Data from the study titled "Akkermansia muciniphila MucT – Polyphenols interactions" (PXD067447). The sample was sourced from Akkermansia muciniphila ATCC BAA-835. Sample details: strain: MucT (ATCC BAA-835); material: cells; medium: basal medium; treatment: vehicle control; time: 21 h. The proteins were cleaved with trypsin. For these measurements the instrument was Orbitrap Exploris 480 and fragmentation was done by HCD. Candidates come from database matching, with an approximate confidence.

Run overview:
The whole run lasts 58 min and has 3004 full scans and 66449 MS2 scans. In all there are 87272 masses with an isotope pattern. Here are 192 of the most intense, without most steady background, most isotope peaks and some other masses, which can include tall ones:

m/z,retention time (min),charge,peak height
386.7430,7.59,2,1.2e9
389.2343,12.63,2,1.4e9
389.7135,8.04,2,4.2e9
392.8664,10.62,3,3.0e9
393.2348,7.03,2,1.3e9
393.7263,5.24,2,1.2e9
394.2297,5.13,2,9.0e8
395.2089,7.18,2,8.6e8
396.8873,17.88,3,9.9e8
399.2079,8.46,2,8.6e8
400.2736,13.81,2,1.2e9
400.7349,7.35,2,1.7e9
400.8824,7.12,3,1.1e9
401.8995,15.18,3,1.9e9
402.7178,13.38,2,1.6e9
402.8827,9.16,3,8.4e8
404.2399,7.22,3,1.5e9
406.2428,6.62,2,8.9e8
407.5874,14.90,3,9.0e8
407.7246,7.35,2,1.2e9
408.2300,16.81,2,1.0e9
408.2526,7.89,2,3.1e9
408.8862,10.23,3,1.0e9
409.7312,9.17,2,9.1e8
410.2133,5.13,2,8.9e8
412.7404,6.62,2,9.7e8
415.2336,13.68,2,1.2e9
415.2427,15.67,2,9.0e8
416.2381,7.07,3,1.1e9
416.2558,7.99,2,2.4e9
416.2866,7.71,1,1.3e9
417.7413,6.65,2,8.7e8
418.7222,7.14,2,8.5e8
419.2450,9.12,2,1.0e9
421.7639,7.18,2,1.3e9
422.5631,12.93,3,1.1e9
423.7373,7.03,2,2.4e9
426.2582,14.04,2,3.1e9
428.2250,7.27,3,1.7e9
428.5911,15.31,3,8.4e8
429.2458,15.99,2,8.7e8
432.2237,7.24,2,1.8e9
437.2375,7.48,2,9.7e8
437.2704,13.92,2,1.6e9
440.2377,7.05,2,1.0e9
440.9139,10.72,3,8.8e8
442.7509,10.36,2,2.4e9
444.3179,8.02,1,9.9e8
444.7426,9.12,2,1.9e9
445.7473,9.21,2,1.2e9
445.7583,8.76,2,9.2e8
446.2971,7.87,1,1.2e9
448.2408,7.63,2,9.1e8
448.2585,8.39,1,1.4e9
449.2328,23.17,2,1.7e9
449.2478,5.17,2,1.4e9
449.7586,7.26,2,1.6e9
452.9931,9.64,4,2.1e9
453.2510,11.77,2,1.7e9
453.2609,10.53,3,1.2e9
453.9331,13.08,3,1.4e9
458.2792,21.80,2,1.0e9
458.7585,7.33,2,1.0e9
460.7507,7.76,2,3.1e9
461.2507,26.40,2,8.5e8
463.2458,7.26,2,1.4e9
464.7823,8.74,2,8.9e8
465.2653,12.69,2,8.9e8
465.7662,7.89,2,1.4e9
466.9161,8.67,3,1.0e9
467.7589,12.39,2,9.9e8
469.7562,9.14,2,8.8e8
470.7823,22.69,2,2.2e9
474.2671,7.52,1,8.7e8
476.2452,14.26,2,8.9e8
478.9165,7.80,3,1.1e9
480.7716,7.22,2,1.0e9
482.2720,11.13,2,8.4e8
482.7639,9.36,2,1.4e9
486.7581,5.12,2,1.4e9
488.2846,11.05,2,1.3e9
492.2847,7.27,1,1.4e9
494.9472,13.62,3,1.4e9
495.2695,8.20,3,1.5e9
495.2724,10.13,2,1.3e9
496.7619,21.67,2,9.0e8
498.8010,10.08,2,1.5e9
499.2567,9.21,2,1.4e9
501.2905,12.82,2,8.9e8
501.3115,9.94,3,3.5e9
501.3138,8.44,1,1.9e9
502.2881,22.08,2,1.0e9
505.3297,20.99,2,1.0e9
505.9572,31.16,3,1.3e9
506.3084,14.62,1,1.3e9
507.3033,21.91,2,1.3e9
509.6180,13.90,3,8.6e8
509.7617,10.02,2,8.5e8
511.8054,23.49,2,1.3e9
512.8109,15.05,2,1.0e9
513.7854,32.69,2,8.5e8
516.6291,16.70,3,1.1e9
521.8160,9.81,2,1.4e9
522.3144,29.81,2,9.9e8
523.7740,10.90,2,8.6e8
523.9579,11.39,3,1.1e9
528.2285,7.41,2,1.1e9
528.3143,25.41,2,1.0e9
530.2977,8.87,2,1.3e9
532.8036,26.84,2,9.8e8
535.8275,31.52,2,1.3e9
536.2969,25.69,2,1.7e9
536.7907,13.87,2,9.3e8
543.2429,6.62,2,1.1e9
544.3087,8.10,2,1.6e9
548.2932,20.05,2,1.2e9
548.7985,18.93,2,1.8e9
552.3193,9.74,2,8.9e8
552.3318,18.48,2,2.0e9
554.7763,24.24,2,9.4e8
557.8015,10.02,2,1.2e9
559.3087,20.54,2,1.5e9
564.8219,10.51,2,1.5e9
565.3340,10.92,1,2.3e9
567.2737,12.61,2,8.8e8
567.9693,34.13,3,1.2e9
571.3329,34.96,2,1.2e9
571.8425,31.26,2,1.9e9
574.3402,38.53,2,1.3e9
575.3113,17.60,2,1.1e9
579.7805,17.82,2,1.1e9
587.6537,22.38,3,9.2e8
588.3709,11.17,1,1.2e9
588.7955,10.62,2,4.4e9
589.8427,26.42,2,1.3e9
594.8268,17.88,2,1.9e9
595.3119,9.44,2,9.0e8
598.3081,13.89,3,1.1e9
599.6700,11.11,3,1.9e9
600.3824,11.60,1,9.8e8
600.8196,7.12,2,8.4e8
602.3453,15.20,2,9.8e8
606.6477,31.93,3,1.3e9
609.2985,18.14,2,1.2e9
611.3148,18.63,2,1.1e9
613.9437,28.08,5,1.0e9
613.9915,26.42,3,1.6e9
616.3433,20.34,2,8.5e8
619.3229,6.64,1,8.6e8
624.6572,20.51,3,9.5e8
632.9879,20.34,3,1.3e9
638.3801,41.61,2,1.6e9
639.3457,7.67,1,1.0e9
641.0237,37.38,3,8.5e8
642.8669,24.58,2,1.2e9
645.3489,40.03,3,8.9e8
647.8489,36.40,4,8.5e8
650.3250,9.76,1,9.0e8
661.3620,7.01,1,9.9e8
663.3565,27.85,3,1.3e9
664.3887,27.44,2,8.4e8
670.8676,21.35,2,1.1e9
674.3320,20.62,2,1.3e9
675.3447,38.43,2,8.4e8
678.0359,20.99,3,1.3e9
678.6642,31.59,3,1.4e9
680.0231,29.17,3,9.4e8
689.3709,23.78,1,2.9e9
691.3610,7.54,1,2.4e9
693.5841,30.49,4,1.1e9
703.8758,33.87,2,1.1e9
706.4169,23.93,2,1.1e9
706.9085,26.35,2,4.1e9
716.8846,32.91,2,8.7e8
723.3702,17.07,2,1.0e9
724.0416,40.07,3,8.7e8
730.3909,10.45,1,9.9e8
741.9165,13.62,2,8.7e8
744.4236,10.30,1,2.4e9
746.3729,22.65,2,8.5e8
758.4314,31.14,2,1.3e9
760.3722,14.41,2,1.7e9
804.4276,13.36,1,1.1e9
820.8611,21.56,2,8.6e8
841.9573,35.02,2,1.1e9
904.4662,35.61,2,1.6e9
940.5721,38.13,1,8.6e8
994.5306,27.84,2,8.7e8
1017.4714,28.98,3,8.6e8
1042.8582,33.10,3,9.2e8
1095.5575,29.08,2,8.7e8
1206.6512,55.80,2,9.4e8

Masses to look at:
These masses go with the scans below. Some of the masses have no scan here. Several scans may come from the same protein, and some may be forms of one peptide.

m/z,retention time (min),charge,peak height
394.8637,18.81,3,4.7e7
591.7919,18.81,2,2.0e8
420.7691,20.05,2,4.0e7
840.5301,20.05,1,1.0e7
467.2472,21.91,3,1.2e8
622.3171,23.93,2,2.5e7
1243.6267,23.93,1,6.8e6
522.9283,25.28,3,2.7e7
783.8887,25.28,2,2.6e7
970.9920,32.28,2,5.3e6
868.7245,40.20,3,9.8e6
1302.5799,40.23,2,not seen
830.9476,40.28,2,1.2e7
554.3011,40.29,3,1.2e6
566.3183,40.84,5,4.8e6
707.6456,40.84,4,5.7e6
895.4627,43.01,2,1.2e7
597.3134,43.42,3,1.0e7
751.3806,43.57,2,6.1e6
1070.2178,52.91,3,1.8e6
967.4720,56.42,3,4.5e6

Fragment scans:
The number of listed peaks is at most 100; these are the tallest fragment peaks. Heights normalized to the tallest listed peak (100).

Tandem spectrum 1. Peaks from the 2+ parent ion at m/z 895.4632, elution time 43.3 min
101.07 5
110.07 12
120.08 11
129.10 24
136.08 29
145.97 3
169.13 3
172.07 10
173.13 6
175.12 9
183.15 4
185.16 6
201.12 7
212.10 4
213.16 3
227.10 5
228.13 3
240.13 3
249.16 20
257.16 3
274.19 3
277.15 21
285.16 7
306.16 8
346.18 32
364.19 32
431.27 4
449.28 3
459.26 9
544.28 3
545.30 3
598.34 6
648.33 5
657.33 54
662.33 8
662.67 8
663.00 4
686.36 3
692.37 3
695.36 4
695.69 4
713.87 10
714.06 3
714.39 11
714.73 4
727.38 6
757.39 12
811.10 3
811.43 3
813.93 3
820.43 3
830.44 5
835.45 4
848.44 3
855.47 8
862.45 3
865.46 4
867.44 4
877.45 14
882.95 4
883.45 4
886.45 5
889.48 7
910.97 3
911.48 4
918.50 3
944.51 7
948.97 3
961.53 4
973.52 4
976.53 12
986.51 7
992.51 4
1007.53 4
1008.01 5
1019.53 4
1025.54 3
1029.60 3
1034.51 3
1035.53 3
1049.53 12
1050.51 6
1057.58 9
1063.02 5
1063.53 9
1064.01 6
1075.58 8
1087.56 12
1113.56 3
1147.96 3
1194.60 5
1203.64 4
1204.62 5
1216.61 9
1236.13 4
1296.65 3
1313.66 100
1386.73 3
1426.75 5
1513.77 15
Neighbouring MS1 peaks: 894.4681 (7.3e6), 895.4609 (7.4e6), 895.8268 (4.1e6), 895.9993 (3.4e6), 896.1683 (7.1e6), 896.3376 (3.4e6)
Assignments: 120.08 (Imm-F), 136.08 (Imm-Y), 173.13 (int(LS-CO)), 175.12 (y1), 201.12 (int(LS)), 227.10 (int(PE)), 249.16 (a2), 277.15 (b2), 346.18 (b3-H2O), 364.19 (b3), 459.26 (b4-H2O), 544.28 (y8(2+)), 598.34 (y4), 648.33 (y10-H2O(2+)), 657.33 (y10(2+)), 713.87 (y11(2+)), 727.38 (y5), 757.39 (y12(2+)), 813.93 (y13(2+)), 855.47 (y6), 886.45 (p-H2O(2+)), 986.51 (y7), 1087.56 (y8), 1216.61 (y9), 1313.66 (y10), 1426.75 (y11), 1513.77 (y12)
Putative IDs:
1. YLSLPETMKEYFLR [99%]
From: UDP-N-acetylmuramate (Amuc_0681, B2UPY3)

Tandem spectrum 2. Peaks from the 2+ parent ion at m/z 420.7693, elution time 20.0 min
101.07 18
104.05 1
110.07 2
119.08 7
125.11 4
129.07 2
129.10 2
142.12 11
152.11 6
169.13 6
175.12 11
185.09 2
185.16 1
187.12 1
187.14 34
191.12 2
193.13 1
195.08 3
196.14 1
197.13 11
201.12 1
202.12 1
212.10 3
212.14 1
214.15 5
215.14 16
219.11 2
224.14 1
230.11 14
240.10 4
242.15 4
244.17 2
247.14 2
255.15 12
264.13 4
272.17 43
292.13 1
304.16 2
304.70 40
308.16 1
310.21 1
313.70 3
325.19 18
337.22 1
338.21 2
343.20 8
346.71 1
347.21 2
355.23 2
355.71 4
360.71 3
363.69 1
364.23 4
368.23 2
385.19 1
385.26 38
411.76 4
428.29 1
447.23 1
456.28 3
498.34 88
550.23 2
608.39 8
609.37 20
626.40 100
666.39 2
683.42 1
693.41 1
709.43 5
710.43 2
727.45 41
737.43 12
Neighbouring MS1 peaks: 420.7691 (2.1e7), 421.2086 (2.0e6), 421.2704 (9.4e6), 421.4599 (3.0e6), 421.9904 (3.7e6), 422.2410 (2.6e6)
Assignments: 101.07 (Imm-Q), 175.12 (y1), 187.14 (a2), 197.13 (b2-H2O), 202.12 (int(TQ-CO)), 212.10 (int(TQ-H2O)), 214.15 (int(QI-CO)), 215.14 (b2), 230.11 (int(TQ)), 242.15 (int(QI)), 255.15 (y2-NH3), 272.17 (y2), 313.70 (y5(2+)), 325.19 (b3-H2O), 343.20 (b3), 355.71 (y6-NH3(2+)), 364.23 (y6(2+)), 368.23 (y3-NH3), 385.26 (y3), 411.76 (p-H2O(2+)), 456.28 (b4), 498.34 (y4), 609.37 (y5-NH3), 626.40 (y5), 709.43 (y6-H2O), 710.43 (y6-NH3), 727.45 (y6)
Putative IDs:
1. LTQIIPR [99%]
From: UDP-N-acetylmuramate (Amuc_0681, B2UPY3)

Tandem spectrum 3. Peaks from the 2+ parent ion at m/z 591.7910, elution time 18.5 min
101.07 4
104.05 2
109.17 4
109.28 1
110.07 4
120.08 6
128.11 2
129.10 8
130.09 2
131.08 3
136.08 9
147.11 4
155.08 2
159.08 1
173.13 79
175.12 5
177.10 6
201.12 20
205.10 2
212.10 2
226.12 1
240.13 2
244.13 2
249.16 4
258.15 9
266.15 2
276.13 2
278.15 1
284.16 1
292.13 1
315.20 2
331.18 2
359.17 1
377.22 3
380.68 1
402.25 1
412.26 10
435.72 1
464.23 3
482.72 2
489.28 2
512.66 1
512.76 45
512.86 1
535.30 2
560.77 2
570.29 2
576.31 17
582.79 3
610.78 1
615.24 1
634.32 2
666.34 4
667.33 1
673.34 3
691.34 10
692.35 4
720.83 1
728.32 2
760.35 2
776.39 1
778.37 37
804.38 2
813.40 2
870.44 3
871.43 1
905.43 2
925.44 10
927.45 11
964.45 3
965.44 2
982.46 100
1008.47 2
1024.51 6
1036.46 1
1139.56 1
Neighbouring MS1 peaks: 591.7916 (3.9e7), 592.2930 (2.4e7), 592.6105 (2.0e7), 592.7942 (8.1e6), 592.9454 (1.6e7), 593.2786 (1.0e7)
Assignments: 120.08 (Imm-F), 173.13 (a2), 175.12 (y1), 177.10 (int(GF-CO)), 201.12 (b2), 205.10 (int(GF)), 240.13 (b3-H2O), 258.15 (b3), 292.13 (int(GFS)), 380.68 (y7-H2O(2+)), 402.25 (y3), 482.72 (y9-H2O(2+)), 489.28 (y4), 576.31 (y5), 582.79 (p-H2O(2+)), 691.34 (y6), 760.35 (y7-H2O), 778.37 (y7), 925.44 (y8), 964.45 (y9-H2O), 965.44 (y9-NH3), 982.46 (y9), 1008.47 (b10)
Putative IDs:
1. TVGFSDSSNIR [99%]
From: UDP-N-acetylmuramate (Amuc_0681, B2UPY3)
Another precursor seems to contribute: SAPGGFMTMKR (2+), giving 159.08 (b2), 535.30 (y4), 666.34 (y5), 927.45 (y8), 1024.51 (y9)

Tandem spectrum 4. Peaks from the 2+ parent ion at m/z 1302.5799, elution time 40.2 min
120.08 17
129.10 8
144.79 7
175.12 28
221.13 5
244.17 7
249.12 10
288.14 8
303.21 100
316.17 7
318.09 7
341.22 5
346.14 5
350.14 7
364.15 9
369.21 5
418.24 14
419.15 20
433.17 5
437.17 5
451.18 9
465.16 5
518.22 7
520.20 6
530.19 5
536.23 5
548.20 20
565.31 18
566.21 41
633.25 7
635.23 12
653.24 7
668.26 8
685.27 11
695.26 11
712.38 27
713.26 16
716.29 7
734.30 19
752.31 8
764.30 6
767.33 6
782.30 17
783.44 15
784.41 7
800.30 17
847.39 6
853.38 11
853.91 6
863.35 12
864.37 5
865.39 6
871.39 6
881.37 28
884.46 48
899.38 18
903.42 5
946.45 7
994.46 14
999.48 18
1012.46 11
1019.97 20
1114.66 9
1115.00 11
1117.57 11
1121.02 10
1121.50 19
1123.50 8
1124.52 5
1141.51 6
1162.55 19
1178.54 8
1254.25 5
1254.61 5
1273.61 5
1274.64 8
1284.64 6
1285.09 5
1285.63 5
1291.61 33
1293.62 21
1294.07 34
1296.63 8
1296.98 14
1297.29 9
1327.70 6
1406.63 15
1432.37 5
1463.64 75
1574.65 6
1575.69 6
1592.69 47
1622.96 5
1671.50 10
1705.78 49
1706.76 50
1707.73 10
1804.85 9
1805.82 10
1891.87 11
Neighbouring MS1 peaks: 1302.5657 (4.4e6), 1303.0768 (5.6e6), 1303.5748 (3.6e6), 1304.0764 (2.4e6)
Assignments: 120.08 (Imm-F), 175.12 (y1), 221.13 (a2), 249.12 (b2), 303.21 (y2), 318.09 (int(DSD)), 346.14 (b3-H2O), 350.14 (int(SDF)), 364.15 (b3), 418.24 (y3), 433.17 (b4-H2O), 437.17 (int(SDFS)), 451.18 (b4), 465.16 (int(DSDF)), 548.20 (b5-H2O), 565.31 (y4), 566.21 (b5), 695.26 (b6-H2O), 712.38 (y5), 782.30 (b7-H2O), 800.30 (b7), 853.38 (y14(2+)), 871.39 (a8), 881.37 (b8-H2O), 884.46 (y7), 899.38 (b8), 946.45 (y16(2+)), 994.46 (b9-H2O), 999.48 (y8), 1012.46 (b9), 1019.97 (y17(2+)), 1121.02 (y19(2+)), 1123.50 (b10-H2O), 1141.51 (b10), 1162.55 (y9), 1178.54 (y20(2+)), 1273.61 (y10-H2O), 1291.61 (y10), 1294.07 (p-NH3(2+)), 1406.63 (y11), 1463.64 (y12), 1574.65 (y13-H2O), 1592.69 (y13), 1705.78 (y14), 1804.85 (y15), 1891.87 (y16)
Putative IDs:
1. FTDSDFSVLEGDEYDTAFFDKR [99%]
From: UDP-N-acetylmuramate (Amuc_0681, B2UPY3)

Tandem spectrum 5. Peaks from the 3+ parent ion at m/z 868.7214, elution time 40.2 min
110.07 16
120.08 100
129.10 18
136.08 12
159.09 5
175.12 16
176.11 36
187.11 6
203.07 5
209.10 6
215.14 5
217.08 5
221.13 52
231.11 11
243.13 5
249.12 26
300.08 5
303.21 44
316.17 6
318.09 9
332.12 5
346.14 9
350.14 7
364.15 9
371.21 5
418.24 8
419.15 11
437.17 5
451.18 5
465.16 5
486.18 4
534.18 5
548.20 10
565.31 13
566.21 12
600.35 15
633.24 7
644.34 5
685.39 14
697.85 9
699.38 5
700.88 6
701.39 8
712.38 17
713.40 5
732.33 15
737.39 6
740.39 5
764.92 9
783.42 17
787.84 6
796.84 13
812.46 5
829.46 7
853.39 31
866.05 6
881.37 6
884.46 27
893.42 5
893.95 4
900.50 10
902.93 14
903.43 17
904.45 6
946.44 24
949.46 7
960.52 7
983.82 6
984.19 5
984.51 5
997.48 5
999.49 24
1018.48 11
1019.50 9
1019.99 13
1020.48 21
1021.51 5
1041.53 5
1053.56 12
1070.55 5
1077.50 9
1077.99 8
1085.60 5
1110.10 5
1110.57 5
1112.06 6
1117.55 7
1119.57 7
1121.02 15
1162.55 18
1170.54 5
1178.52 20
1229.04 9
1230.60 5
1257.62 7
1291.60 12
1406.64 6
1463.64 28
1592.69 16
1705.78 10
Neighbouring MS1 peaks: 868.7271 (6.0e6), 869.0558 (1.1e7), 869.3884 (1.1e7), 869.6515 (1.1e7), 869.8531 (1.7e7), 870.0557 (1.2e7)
Same neutral mass as scan 4, at another charge and at about the same time. The peaks in common include scan 4's y10, y11, y12, y13, y14, y14(2+), y16(2+) and y20(2+).
Assignments: 120.08 (Imm-F), 136.08 (Imm-Y), 175.12 (y1), 187.11 (int(SV)), 203.07 (int(DS)), 215.14 (int(LE-CO)), 221.13 (a2), 231.11 (b2-H2O), 243.13 (int(LE)), 249.12 (b2), 300.08 (int(DSD-H2O)), 303.21 (y2), 318.09 (int(DSD)), 332.12 (int(SDF-H2O)), 346.14 (b3-H2O), 350.14 (int(SDF)), 364.15 (b3), 418.24 (y3), 437.17 (int(SDFS)), 451.18 (b4), 465.16 (int(DSDF)), 548.20 (b5-H2O), 565.31 (y4), 566.21 (b5), 712.38 (y5), 732.33 (y12(2+)), 783.42 (y6), 787.84 (y13-H2O(2+)), 853.39 (y14(2+)), 881.37 (b8-H2O), 884.46 (y7), 902.93 (y15(2+)), 903.43 (y15(2+)+i), 946.44 (y16(2+)), 999.49 (y8), 1077.50 (y18(2+)), 1162.55 (y9), 1178.52 (y20(2+)), 1229.04 (y21(2+)), 1291.60 (y10), 1406.64 (y11), 1463.64 (y12), 1592.69 (y13), 1705.78 (y14)
Putative IDs:
1. FTDSDFSVLEGDEYDTAFFDKR [99%]
From: UDP-N-acetylmuramate (Amuc_0681, B2UPY3)

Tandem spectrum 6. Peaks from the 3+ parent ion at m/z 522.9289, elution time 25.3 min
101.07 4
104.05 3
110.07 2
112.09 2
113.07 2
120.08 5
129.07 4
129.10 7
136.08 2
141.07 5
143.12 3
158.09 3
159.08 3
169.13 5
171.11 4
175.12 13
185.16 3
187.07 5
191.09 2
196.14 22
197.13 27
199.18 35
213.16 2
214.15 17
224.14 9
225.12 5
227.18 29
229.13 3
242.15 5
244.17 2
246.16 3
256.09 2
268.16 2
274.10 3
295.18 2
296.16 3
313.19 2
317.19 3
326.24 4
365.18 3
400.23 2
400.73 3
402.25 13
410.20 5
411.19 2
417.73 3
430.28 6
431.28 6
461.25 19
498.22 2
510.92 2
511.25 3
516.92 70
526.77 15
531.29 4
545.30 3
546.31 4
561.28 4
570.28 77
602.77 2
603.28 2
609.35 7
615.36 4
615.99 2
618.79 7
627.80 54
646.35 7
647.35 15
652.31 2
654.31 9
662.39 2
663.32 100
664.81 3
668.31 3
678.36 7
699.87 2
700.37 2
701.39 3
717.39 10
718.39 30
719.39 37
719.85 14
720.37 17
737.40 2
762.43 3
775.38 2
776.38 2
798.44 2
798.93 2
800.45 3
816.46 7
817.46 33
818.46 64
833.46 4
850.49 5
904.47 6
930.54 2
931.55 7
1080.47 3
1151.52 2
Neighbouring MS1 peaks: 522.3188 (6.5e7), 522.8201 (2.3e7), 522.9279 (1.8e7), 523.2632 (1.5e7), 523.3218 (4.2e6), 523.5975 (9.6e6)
Assignments: 101.07 (a1), 104.05 (Imm-M), 112.09 (Imm-R-NH3), 120.08 (Imm-F), 143.12 (int(VA-CO)), 158.09 (y1-NH3), 159.08 (int(AD-CO)), 171.11 (int(VA)), 175.12 (y1), 187.07 (int(AD)), 214.15 (a2), 224.14 (b2-H2O), 225.12 (b2-NH3), 229.13 (y2-NH3), 242.15 (b2), 246.16 (y2), 256.09 (int(ADS-H2O)), 274.10 (int(ADS)), 295.18 (b3-H2O), 296.16 (b3-NH3), 313.19 (b3), 402.25 (y4), 410.20 (b4-H2O), 411.19 (b4-NH3), 417.73 (y7(2+)), 461.25 (y8(2+)), 498.22 (b5-NH3), 516.92 (p-H2O(3+)), 526.77 (y9(2+)), 531.29 (y5), 561.28 (y10-H2O(2+)), 570.28 (y10(2+)), 602.77 (b11-H2O(2+)), 618.79 (y11-H2O(2+)), 627.80 (y11(2+)), 652.31 (b12-H2O(2+)), 654.31 (y12-H2O(2+)), 663.32 (y12(2+)), 678.36 (y6), 719.85 (y13(2+)), 904.47 (y8-NH3)
Putative IDs:
1. QLADSMSRFEGVAR [99%]
From: UDP-N-acetylmuramate (Amuc_0681, B2UPY3)
Another precursor seems to contribute: LLVATDIAAR (2+), giving 227.18 (b2), 317.19 (y3), 326.24 (b3), 430.28 (y4), 545.30 (y5), 646.35 (y6), 717.39 (y7), 816.46 (y8)

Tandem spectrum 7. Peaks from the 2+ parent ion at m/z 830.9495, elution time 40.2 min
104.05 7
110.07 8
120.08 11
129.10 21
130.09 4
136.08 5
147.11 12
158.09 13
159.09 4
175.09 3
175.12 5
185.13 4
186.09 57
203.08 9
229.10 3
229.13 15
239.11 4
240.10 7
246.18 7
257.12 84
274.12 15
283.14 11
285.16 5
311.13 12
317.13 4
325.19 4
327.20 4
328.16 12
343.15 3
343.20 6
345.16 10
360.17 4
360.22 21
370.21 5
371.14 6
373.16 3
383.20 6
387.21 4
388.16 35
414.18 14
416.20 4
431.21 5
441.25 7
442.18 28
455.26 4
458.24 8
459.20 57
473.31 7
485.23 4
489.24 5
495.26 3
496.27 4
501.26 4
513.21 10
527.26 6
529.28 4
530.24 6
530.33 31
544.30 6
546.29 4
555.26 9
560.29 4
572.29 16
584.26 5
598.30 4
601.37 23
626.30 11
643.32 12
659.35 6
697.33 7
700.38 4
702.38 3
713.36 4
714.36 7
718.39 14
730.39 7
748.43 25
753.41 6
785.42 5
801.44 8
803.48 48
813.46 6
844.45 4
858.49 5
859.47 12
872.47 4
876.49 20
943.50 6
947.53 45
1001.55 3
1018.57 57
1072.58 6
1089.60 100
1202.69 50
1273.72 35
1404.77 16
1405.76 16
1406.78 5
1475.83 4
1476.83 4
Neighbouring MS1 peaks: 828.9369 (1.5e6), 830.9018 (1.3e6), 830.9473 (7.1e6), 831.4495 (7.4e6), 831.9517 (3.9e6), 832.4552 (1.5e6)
Assignments: 104.05 (Imm-M), 120.08 (Imm-F), 129.10 (y1-H2O), 130.09 (y1-NH3), 147.11 (y1), 158.09 (a2), 175.09 (int(AM-CO)), 185.13 (int(AI)), 186.09 (b2), 203.08 (int(AM)), 229.13 (a3), 239.11 (b3-H2O), 240.10 (b3-NH3), 246.18 (y2), 257.12 (b3), 274.12 (int(AAM)), 285.16 (int(GLN)), 327.20 (int(LNV)), 343.20 (y3-NH3), 345.16 (int(AAMA)), 360.17 (a4), 360.22 (y3), 371.14 (b4-NH3), 387.21 (int(AMAI)), 388.16 (b4), 431.21 (a5), 442.18 (b5-NH3), 459.20 (b5), 530.33 (y5), 544.30 (a6), 555.26 (b6-NH3), 572.29 (b6), 626.30 (b7-NH3), 643.32 (b7), 697.33 (b8-NH3), 714.36 (b8), 748.43 (y7), 859.47 (y8-NH3), 876.49 (y8), 947.53 (y9), 1018.57 (y10), 1072.58 (y11-NH3), 1089.60 (y11), 1202.69 (y12), 1273.72 (y13), 1404.77 (y14)
Putative IDs:
1. NAAMAIAAAQFAGLNVK [99%]
From: UDP-N-acetylmuramate (Amuc_0681, B2UPY3)

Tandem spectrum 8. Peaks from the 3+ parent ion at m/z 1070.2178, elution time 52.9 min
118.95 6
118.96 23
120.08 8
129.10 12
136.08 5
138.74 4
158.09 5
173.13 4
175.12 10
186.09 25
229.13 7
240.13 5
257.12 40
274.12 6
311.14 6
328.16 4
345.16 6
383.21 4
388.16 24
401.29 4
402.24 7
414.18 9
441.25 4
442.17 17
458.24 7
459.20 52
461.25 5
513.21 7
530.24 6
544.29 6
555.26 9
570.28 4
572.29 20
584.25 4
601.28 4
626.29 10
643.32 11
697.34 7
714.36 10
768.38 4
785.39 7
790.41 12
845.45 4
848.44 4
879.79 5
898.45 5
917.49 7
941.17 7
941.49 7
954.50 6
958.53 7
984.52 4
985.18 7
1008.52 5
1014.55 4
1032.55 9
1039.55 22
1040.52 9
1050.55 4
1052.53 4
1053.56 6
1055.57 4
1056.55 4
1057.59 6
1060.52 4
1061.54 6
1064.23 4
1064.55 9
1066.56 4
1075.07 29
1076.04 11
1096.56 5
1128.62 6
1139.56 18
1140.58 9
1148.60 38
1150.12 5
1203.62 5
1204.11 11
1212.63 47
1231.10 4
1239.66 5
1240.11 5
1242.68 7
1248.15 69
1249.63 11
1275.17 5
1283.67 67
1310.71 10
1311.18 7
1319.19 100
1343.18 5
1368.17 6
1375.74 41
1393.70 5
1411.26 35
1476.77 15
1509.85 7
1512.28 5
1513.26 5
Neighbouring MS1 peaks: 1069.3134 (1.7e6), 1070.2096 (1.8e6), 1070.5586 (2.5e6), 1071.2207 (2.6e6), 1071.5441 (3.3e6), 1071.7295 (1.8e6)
Relative to scan 7, the neutral mass is about 1547.75 Da heavier. The peaks in common include scan 7's b2, b3, b4, b5, b6, b7 and b8.
Assignments: 120.08 (Imm-F), 158.09 (a2), 175.12 (y1), 186.09 (b2), 229.13 (a3), 257.12 (b3), 274.12 (int(AAM)), 345.16 (int(AAMA)), 388.16 (b4), 402.24 (y4), 442.17 (b5-NH3), 459.20 (b5), 461.25 (y8(2+)), 544.29 (a6), 555.26 (b6-NH3), 570.28 (y10(2+)), 572.29 (b6), 626.29 (b7-NH3), 643.32 (b7), 697.34 (b8-NH3), 714.36 (b8), 768.38 (b9-NH3), 785.39 (b9), 954.50 (y17(2+)), 1008.52 (y29(3+)), 1039.55 (y19(2+)), 1052.53 (y9), 1060.52 (b11), 1064.23 (p-H2O(3+)), 1064.55 (p-NH3(3+)), 1066.56 (y20-NH3(2+)), 1075.07 (y20(2+)), 1139.56 (y10), 1148.60 (y21(2+)), 1203.62 (y22-H2O(2+)), 1204.11 (y22-NH3(2+)), 1212.63 (y22(2+)), 1248.15 (y23(2+)), 1275.17 (y24-NH3(2+)), 1283.67 (y24(2+)), 1319.19 (y25(2+)), 1375.74 (y26(2+)), 1411.26 (y27(2+)), 1476.77 (y28(2+)), 1512.28 (y29(2+))
Putative IDs:
1. NAAMAIAAAQFAGLNVKQLADSMSRFEGVAR [99%]
From: UDP-N-acetylmuramate (Amuc_0681, B2UPY3)

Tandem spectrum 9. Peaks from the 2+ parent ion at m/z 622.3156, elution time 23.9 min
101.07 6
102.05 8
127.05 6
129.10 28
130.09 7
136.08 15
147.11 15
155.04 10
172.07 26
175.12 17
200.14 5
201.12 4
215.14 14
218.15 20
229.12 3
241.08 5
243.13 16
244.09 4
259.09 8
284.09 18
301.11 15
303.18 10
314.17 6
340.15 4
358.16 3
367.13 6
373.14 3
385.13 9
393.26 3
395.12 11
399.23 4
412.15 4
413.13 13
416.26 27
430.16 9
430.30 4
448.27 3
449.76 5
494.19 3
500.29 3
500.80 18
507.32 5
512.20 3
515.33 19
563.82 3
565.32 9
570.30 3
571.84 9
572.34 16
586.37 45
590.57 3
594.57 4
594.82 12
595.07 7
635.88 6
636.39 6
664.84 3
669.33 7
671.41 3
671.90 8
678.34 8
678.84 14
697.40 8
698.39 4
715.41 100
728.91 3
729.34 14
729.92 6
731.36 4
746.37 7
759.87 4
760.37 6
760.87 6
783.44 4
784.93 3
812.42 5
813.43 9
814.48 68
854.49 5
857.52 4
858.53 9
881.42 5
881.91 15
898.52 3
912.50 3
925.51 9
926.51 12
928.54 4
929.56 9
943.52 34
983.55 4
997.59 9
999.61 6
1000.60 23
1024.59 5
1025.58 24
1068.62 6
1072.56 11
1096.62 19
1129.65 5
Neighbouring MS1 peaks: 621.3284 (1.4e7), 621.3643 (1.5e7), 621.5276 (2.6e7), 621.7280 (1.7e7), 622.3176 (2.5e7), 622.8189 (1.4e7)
Assignments: 101.07 (Imm-Q), 102.05 (Imm-E), 155.04 (b2-NH3), 172.07 (b2), 175.12 (y1), 201.12 (int(EV-CO)), 229.12 (int(EV)), 241.08 (int(EE-H2O)), 244.09 (int(NE)), 259.09 (int(EE)), 284.09 (b3-NH3), 301.11 (b3), 303.18 (y2), 340.15 (int(EEV-H2O)), 358.16 (int(EEV)), 373.14 (int(NEE)), 399.23 (y3-NH3), 412.15 (b4-H2O), 413.13 (b4-NH3), 416.26 (y3), 430.16 (b4), 512.20 (b5-NH3), 515.33 (y4), 586.37 (y5), 697.40 (y6-H2O), 715.41 (y6), 814.48 (y7), 925.51 (y8-H2O), 943.52 (y8), 1072.56 (y9)
Putative IDs:
1. GNEEVEAVLQR [99%]
From: UDP-N-acetylmuramate (Amuc_0681, B2UPY3)

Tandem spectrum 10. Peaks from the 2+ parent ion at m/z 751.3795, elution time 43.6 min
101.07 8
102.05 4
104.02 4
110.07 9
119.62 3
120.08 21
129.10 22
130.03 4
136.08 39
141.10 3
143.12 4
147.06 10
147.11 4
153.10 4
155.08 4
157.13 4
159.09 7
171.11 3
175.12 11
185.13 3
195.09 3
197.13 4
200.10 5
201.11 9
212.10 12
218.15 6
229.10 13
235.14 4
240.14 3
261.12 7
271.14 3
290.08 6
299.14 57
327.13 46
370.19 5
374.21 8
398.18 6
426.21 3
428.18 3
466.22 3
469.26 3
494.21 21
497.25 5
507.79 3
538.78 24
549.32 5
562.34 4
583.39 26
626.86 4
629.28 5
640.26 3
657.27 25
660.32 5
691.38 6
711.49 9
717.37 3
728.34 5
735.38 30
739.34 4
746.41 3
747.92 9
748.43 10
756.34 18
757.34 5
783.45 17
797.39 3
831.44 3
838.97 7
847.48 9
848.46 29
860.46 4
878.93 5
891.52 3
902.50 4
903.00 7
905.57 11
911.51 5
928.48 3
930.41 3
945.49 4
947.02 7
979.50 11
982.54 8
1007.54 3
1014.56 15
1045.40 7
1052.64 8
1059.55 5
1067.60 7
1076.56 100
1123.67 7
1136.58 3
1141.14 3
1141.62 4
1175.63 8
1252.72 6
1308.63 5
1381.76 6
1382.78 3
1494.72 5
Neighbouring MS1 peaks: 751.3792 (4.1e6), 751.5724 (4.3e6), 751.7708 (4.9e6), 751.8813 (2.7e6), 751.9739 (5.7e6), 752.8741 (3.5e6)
Assignments: 102.05 (Imm-E), 120.08 (Imm-F), 136.08 (Imm-Y), 143.12 (int(IG-CO)), 171.11 (int(IG)), 175.12 (y1), 197.13 (int(VP)), 201.11 (int(PM-CO)), 229.10 (int(PM)), 299.14 (a2), 327.13 (b2), 426.21 (b3), 538.78 (y9(2+)), 717.37 (y6-H2O), 735.38 (y6), 831.44 (y7-NH3), 848.46 (y7), 979.50 (y8), 1076.56 (y9), 1175.63 (y10)
Putative IDs:
1. YYVPMIGEFNIR [99%]
From: UDP-N-acetylmuramate (Amuc_0681, B2UPY3)

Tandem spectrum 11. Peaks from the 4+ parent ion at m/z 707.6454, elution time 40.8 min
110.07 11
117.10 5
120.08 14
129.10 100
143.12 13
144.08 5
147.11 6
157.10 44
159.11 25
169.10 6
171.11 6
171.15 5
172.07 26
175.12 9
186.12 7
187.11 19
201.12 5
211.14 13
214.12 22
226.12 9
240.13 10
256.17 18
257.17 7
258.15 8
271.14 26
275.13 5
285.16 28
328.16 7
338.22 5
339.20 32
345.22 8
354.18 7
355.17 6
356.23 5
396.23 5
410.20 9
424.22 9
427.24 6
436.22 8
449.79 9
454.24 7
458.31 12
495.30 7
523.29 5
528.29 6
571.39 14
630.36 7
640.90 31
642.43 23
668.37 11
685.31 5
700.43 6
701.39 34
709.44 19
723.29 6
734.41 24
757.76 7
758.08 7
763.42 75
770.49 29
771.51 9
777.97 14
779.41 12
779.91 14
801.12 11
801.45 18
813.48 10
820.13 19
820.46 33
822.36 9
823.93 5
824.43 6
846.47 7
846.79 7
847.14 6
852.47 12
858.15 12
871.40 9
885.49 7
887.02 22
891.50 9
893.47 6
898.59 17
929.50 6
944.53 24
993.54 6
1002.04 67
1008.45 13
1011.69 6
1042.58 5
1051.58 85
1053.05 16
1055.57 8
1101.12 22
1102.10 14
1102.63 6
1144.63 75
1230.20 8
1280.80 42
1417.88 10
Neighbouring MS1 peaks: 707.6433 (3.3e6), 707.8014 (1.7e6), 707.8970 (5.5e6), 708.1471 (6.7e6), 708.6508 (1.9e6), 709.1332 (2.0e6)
Assignments: 110.07 (Imm-H), 120.08 (Imm-F), 129.10 (a2), 143.12 (int(GI-CO)), 144.08 (int(NG-CO)), 157.10 (b2), 159.11 (int(SV-CO)), 169.10 (int(SV-H2O)), 171.11 (int(GI)), 172.07 (int(NG)), 175.12 (y1), 186.12 (int(VN-CO)), 187.11 (int(SV)), 201.12 (int(IS)), 214.12 (int(VN)), 240.13 (int(GIS-H2O)), 256.17 (b3), 258.15 (int(GIS)), 271.14 (int(VNG)), 275.13 (int(HH)), 285.16 (int(NGI)), 345.22 (y3), 410.20 (b5-NH3), 427.24 (b5), 449.79 (y8(2+)), 458.31 (y4), 523.29 (b6-NH3), 571.39 (y5), 640.90 (y12(2+)), 642.43 (y6), 668.37 (y18(3+)), 700.43 (y13-H2O(2+)), 701.39 (y19(3+)), 709.44 (y13(2+)), 734.41 (y20(3+)), 763.42 (y21(3+)), 770.49 (y7), 777.97 (y14(2+)), 801.12 (y22(3+)), 801.45 (y22(3+)+i), 813.48 (y15(2+)), 820.13 (y23(3+)), 858.15 (y24(3+)), 887.02 (y16(2+)), 898.59 (y8), 944.53 (y17(2+)), 993.54 (y18-NH3(2+)), 1002.04 (y18(2+)), 1011.69 (y9), 1042.58 (y19-H2O(2+)), 1051.58 (y19(2+)), 1101.12 (y20(2+)), 1144.63 (y21(2+)), 1280.80 (y12), 1417.88 (y13)
Putative IDs:
1. GVVNGISVVDDFAHHPTAIKQAILGLR [99%]
From: UDP-N-acetylmuramate (Amuc_0681, B2UPY3)

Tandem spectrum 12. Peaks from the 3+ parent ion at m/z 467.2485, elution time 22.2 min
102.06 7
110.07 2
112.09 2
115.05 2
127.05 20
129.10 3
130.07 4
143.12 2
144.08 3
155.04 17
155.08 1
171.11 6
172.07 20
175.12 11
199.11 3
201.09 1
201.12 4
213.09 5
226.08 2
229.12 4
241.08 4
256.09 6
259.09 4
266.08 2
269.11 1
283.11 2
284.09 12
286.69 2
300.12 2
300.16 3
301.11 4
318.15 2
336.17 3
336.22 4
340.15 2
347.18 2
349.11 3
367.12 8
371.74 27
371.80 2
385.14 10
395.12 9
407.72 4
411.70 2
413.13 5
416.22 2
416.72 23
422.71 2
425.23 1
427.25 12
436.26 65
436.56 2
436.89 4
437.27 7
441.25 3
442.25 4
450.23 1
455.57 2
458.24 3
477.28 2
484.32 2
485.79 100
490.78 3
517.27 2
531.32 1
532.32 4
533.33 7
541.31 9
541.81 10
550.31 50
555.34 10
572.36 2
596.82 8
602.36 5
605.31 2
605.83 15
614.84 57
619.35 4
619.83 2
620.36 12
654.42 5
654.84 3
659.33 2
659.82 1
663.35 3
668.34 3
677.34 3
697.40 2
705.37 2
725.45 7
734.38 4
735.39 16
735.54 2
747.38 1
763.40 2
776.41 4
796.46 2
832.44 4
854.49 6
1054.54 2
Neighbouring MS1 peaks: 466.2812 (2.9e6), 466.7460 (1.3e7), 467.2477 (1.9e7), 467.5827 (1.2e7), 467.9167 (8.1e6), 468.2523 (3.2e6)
Relative to scan 9, the neutral mass is about 156.11 Da heavier. The peaks in common include that scan's b2, b3 and y1. Shifted by that mass: that scan's y3 to 572.36 (y4 here).
Assignments: 102.06 (Imm-E), 112.09 (Imm-R-NH3), 143.12 (int(AV-CO)), 144.08 (a2), 155.04 (b2-NH3), 171.11 (int(AV)), 172.07 (b2), 175.12 (y1), 201.09 (int(EA)), 201.12 (int(EV-CO)), 229.12 (int(EV)), 241.08 (int(EE-H2O)), 259.09 (int(EE)), 283.11 (b3-H2O), 284.09 (b3-NH3), 286.69 (y4(2+)), 300.16 (int(VEA)), 301.11 (b3), 336.22 (y5(2+)), 371.74 (y6(2+)), 413.13 (b4-NH3), 427.25 (y7-H2O(2+)), 436.26 (y7(2+)), 442.25 (y3-NH3), 477.28 (y8-NH3(2+)), 485.79 (y8(2+)), 541.31 (y9-H2O(2+)), 541.81 (y9-H2O(2+)+i), 550.31 (y9(2+)), 555.34 (y4-NH3), 572.36 (y4), 605.83 (y10-H2O(2+)), 614.84 (y10(2+)), 663.35 (y11-NH3(2+)), 725.45 (y6-NH3), 854.49 (y7-NH3)
Putative IDs:
1. GNEEVEAVLQRR [99%]
From: UDP-N-acetylmuramate (Amuc_0681, B2UPY3)

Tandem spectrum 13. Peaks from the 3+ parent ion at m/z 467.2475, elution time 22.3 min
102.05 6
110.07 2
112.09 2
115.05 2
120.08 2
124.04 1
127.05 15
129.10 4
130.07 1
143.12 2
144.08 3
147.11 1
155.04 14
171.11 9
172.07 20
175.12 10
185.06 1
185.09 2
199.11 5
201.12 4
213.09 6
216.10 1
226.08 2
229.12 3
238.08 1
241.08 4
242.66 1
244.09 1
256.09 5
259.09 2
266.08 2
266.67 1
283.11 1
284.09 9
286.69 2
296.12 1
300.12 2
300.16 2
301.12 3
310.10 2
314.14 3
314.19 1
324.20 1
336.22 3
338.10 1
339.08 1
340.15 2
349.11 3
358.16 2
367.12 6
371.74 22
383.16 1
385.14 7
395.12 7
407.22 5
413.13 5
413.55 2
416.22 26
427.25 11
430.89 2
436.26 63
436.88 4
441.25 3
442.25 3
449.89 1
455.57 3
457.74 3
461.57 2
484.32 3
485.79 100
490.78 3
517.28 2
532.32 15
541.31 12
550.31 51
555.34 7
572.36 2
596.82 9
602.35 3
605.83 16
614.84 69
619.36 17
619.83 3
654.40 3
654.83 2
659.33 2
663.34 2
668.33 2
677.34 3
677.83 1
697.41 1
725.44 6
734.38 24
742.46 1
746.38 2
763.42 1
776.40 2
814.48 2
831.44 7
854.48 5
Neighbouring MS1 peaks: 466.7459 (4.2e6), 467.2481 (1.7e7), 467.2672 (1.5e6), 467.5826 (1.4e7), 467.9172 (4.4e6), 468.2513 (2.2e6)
Same precursor as scan 12 and at about the same time. The peaks in common include that scan's y4, y4(2+), y5(2+), y6(2+), y7(2+), y8(2+), y9(2+) and y10(2+).
Assignments: 102.05 (Imm-E), 112.09 (Imm-R-NH3), 143.12 (int(AV-CO)), 144.08 (a2), 155.04 (b2-NH3), 171.11 (int(AV)), 172.07 (b2), 175.12 (y1), 201.12 (int(EV-CO)), 216.10 (int(NE-CO)), 226.08 (int(NE-H2O)), 229.12 (int(EV)), 241.08 (int(EE-H2O)), 244.09 (int(NE)), 259.09 (int(EE)), 283.11 (b3-H2O), 284.09 (b3-NH3), 286.69 (y4(2+)), 300.16 (int(VEA)), 301.12 (b3), 314.19 (y2-NH3), 336.22 (y5(2+)), 340.15 (int(EEV-H2O)), 358.16 (int(EEV)), 371.74 (y6(2+)), 413.13 (b4-NH3), 427.25 (y7-H2O(2+)), 436.26 (y7(2+)), 442.25 (y3-NH3), 461.57 (p-NH3(3+)), 485.79 (y8(2+)), 541.31 (y9-H2O(2+)), 550.31 (y9(2+)), 555.34 (y4-NH3), 572.36 (y4), 605.83 (y10-H2O(2+)), 614.84 (y10(2+)), 654.40 (y5-NH3), 663.34 (y11-NH3(2+)), 725.44 (y6-NH3), 854.48 (y7-NH3)
Putative IDs:
1. GNEEVEAVLQRR [99%]
From: UDP-N-acetylmuramate (Amuc_0681, B2UPY3)
Another precursor seems to contribute: TPDSPFIR (2+), giving 199.11 (b2), 314.14 (b3), 532.32 (y4), 619.36 (y5), 734.38 (y6), 831.44 (y7)

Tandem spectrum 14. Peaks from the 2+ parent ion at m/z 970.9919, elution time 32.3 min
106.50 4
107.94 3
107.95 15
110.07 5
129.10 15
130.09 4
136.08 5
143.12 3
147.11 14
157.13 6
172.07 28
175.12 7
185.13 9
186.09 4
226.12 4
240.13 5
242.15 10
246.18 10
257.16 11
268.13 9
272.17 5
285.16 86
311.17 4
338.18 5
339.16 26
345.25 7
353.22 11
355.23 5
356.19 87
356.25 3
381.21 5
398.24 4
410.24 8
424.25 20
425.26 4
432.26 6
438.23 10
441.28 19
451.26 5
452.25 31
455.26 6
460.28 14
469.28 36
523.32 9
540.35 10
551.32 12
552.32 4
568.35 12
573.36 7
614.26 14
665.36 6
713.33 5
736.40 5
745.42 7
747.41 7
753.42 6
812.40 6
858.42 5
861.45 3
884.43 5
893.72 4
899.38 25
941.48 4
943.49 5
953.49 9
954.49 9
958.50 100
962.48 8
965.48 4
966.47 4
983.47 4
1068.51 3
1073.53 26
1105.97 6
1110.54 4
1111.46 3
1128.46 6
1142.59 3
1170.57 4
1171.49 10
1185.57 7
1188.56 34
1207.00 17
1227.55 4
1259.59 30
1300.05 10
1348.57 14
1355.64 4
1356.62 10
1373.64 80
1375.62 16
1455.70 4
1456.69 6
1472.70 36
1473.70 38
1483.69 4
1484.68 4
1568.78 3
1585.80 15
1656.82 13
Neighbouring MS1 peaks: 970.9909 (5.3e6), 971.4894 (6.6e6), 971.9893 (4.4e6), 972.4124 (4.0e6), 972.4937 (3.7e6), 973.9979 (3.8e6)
Assignments: 129.10 (y1-H2O), 130.09 (y1-NH3), 147.11 (y1), 157.13 (int(LA-CO)), 172.07 (b2), 185.13 (int(LA)), 186.09 (int(NA)), 242.15 (int(GLA)), 246.18 (y2), 257.16 (a3), 268.13 (b3-NH3), 285.16 (b3), 338.18 (b4-H2O), 339.16 (b4-NH3), 345.25 (y3), 355.23 (int(GLAL)), 356.19 (b4), 398.24 (int(ALVN)), 441.28 (a5), 451.26 (b5-H2O), 452.25 (b5-NH3), 460.28 (y4), 469.28 (b5), 540.35 (a6), 551.32 (b6-NH3), 568.35 (b6), 573.36 (y5), 614.26 (int(PNC[Propionamide]LD)), 665.36 (b7-NH3), 713.33 (int(PNC[Propionamide]LDV)), 736.40 (b8-NH3), 747.41 (y6), 753.42 (b8), 861.45 (y7), 941.48 (y8-NH3), 958.50 (y8), 962.48 (p-NH3(2+)), 965.48 (b10-H2O), 983.47 (b10), 1073.53 (y9), 1188.56 (y10), 1259.59 (y11), 1355.64 (y12-H2O), 1356.62 (y12-NH3), 1373.64 (y12), 1455.70 (y13-NH3), 1456.69 (y13-NH3+i), 1472.70 (y13), 1473.70 (y13+i), 1568.78 (y14-NH3), 1585.80 (y14), 1656.82 (y15)
Putative IDs:
1. NGLALVNADDPNC[Propionamide]LDVVK [90%]
From: UDP-N-acetylmuramate (Amuc_0681, B2UPY3)

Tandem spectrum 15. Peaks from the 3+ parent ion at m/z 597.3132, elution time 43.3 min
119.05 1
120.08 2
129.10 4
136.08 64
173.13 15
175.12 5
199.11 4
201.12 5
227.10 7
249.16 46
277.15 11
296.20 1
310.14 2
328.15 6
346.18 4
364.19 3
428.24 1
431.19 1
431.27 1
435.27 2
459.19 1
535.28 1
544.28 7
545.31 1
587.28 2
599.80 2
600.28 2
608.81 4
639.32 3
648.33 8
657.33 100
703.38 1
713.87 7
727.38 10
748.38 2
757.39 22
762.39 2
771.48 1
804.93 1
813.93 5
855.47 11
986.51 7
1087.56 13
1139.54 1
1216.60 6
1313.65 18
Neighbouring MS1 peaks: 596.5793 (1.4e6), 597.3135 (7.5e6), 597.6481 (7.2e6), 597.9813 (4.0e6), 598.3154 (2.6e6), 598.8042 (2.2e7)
The same neutral mass as scan 1, at another charge and at about the same time. Shared peaks include scan 1's y8, y8(2+), y9, y10, y10(2+), y11(2+), y12(2+) and y13(2+).
Assignments: 120.08 (Imm-F), 136.08 (Imm-Y), 173.13 (int(LS-CO)), 175.12 (y1), 199.11 (int(PE-CO)), 201.12 (int(LS)), 227.10 (int(PE)), 249.16 (a2), 277.15 (b2), 310.14 (int(PET-H2O)), 328.15 (int(PET)), 346.18 (b3-H2O), 364.19 (b3), 428.24 (y6(2+)), 435.27 (y3), 459.19 (int(PETM)), 535.28 (y8-H2O(2+)), 544.28 (y8(2+)), 587.28 (int(PETMK)), 599.80 (y9-H2O(2+)), 608.81 (y9(2+)), 648.33 (y10-H2O(2+)), 657.33 (y10(2+)), 713.87 (y11(2+)), 727.38 (y5), 748.38 (y12-H2O(2+)), 757.39 (y12(2+)), 804.93 (y13-H2O(2+)), 813.93 (y13(2+)), 855.47 (y6), 986.51 (y7), 1087.56 (y8), 1216.60 (y9), 1313.65 (y10)
Putative IDs:
1. YLSLPETMKEYFLR [99%]
From: UDP-N-acetylmuramate (Amuc_0681, B2UPY3)

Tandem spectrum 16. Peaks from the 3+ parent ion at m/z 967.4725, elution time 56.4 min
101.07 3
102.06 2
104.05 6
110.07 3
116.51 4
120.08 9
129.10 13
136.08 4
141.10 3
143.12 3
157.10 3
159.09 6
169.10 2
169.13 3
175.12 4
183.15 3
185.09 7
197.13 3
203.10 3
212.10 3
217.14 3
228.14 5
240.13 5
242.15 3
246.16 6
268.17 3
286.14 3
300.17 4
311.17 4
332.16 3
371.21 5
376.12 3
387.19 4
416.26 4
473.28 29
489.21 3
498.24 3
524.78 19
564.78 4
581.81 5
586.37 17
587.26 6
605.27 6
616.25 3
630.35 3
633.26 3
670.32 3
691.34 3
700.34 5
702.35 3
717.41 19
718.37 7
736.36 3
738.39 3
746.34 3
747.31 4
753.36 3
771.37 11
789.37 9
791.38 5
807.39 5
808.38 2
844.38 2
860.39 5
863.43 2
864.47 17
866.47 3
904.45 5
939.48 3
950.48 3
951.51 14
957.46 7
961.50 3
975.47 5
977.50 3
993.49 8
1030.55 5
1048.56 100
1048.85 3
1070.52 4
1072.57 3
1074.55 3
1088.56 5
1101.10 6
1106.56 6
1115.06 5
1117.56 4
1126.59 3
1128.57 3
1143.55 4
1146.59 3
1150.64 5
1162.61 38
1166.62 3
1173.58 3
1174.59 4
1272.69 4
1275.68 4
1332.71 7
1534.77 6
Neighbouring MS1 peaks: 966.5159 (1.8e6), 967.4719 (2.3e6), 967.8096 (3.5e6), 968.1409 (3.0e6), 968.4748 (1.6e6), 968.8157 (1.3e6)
Assignments: 102.06 (Imm-E), 104.05 (Imm-M), 120.08 (Imm-F), 159.09 (Imm-W), 175.12 (y1), 185.09 (b2-H2O), 203.10 (b2), 212.10 (int(NP)), 228.14 (int(LN)), 242.15 (int(GIA)), 246.16 (y2), 286.14 (b3-H2O), 300.17 (int(WL)), 332.16 (int(PSF)), 376.12 (int(MED)), 387.19 (b4-H2O), 416.26 (y4), 473.28 (y5), 524.78 (y10(2+)), 581.81 (y11(2+)), 586.37 (y6), 605.27 (b6-H2O), 717.41 (y7), 736.36 (b7), 789.37 (b8-H2O), 807.39 (b8), 864.47 (y8), 951.51 (y9), 975.47 (b9-H2O), 993.49 (b9), 1030.55 (y10-H2O), 1048.56 (y10), 1088.56 (b10-H2O), 1106.56 (b10), 1162.61 (y11), 1275.68 (y12), 1332.71 (y13), 1534.77 (y15)
Putative IDs:
1. TTTTSMLAWLMEDSGLNPSFMIGGIAR [99%]
From: UDP-N-acetylmuramate (Amuc_0681, B2UPY3)

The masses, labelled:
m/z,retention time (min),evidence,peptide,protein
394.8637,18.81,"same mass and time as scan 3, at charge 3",TVGFSDSSNIR,UDP-N-acetylmuramate (B2UPY3)
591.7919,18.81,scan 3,TVGFSDSSNIR,UDP-N-acetylmuramate (B2UPY3)
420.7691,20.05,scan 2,LTQIIPR,UDP-N-acetylmuramate (B2UPY3)
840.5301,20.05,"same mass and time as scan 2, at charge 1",LTQIIPR,UDP-N-acetylmuramate (B2UPY3)
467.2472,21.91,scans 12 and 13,GNEEVEAVLQRR,UDP-N-acetylmuramate (B2UPY3)
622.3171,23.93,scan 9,GNEEVEAVLQR,UDP-N-acetylmuramate (B2UPY3)
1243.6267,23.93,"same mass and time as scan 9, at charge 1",GNEEVEAVLQR,UDP-N-acetylmuramate (B2UPY3)
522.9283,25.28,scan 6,QLADSMSRFEGVAR,UDP-N-acetylmuramate (B2UPY3)
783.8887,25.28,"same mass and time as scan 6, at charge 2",QLADSMSRFEGVAR,UDP-N-acetylmuramate (B2UPY3)
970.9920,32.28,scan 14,NGLALVNADDPNC[Propionamide]LDVVK,UDP-N-acetylmuramate (B2UPY3)
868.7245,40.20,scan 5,FTDSDFSVLEGDEYDTAFFDKR,UDP-N-acetylmuramate (B2UPY3)
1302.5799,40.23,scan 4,FTDSDFSVLEGDEYDTAFFDKR,UDP-N-acetylmuramate (B2UPY3)
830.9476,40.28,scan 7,NAAMAIAAAQFAGLNVK,UDP-N-acetylmuramate (B2UPY3)
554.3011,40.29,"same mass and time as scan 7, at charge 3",NAAMAIAAAQFAGLNVK,UDP-N-acetylmuramate (B2UPY3)
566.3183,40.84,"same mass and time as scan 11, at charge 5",GVVNGISVVDDFAHHPTAIKQAILGLR,UDP-N-acetylmuramate (B2UPY3)
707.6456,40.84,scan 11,GVVNGISVVDDFAHHPTAIKQAILGLR,UDP-N-acetylmuramate (B2UPY3)
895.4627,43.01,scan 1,YLSLPETMKEYFLR,UDP-N-acetylmuramate (B2UPY3)
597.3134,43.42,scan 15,YLSLPETMKEYFLR,UDP-N-acetylmuramate (B2UPY3)
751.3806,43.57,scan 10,YYVPMIGEFNIR,UDP-N-acetylmuramate (B2UPY3)
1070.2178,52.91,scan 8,NAAMAIAAAQFAGLNVKQLADSMSRFEGVAR,UDP-N-acetylmuramate (B2UPY3)
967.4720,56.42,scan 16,TTTTSMLAWLMEDSGLNPSFMIGGIAR,UDP-N-acetylmuramate (B2UPY3)

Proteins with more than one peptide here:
- Scans 1, 2, 3, 4, 5, 6, 7, 8, 9, 10, 11, 12, 13, 14, 15 and 16: 13 peptides of UDP-N-acetylmuramate (Amuc_0681, B2UPY3). These scans cover residues 76-87, 90-103, 117-143, 151-172, 209-233, 241-251, 271-313 and 319-345 of its 460 residues.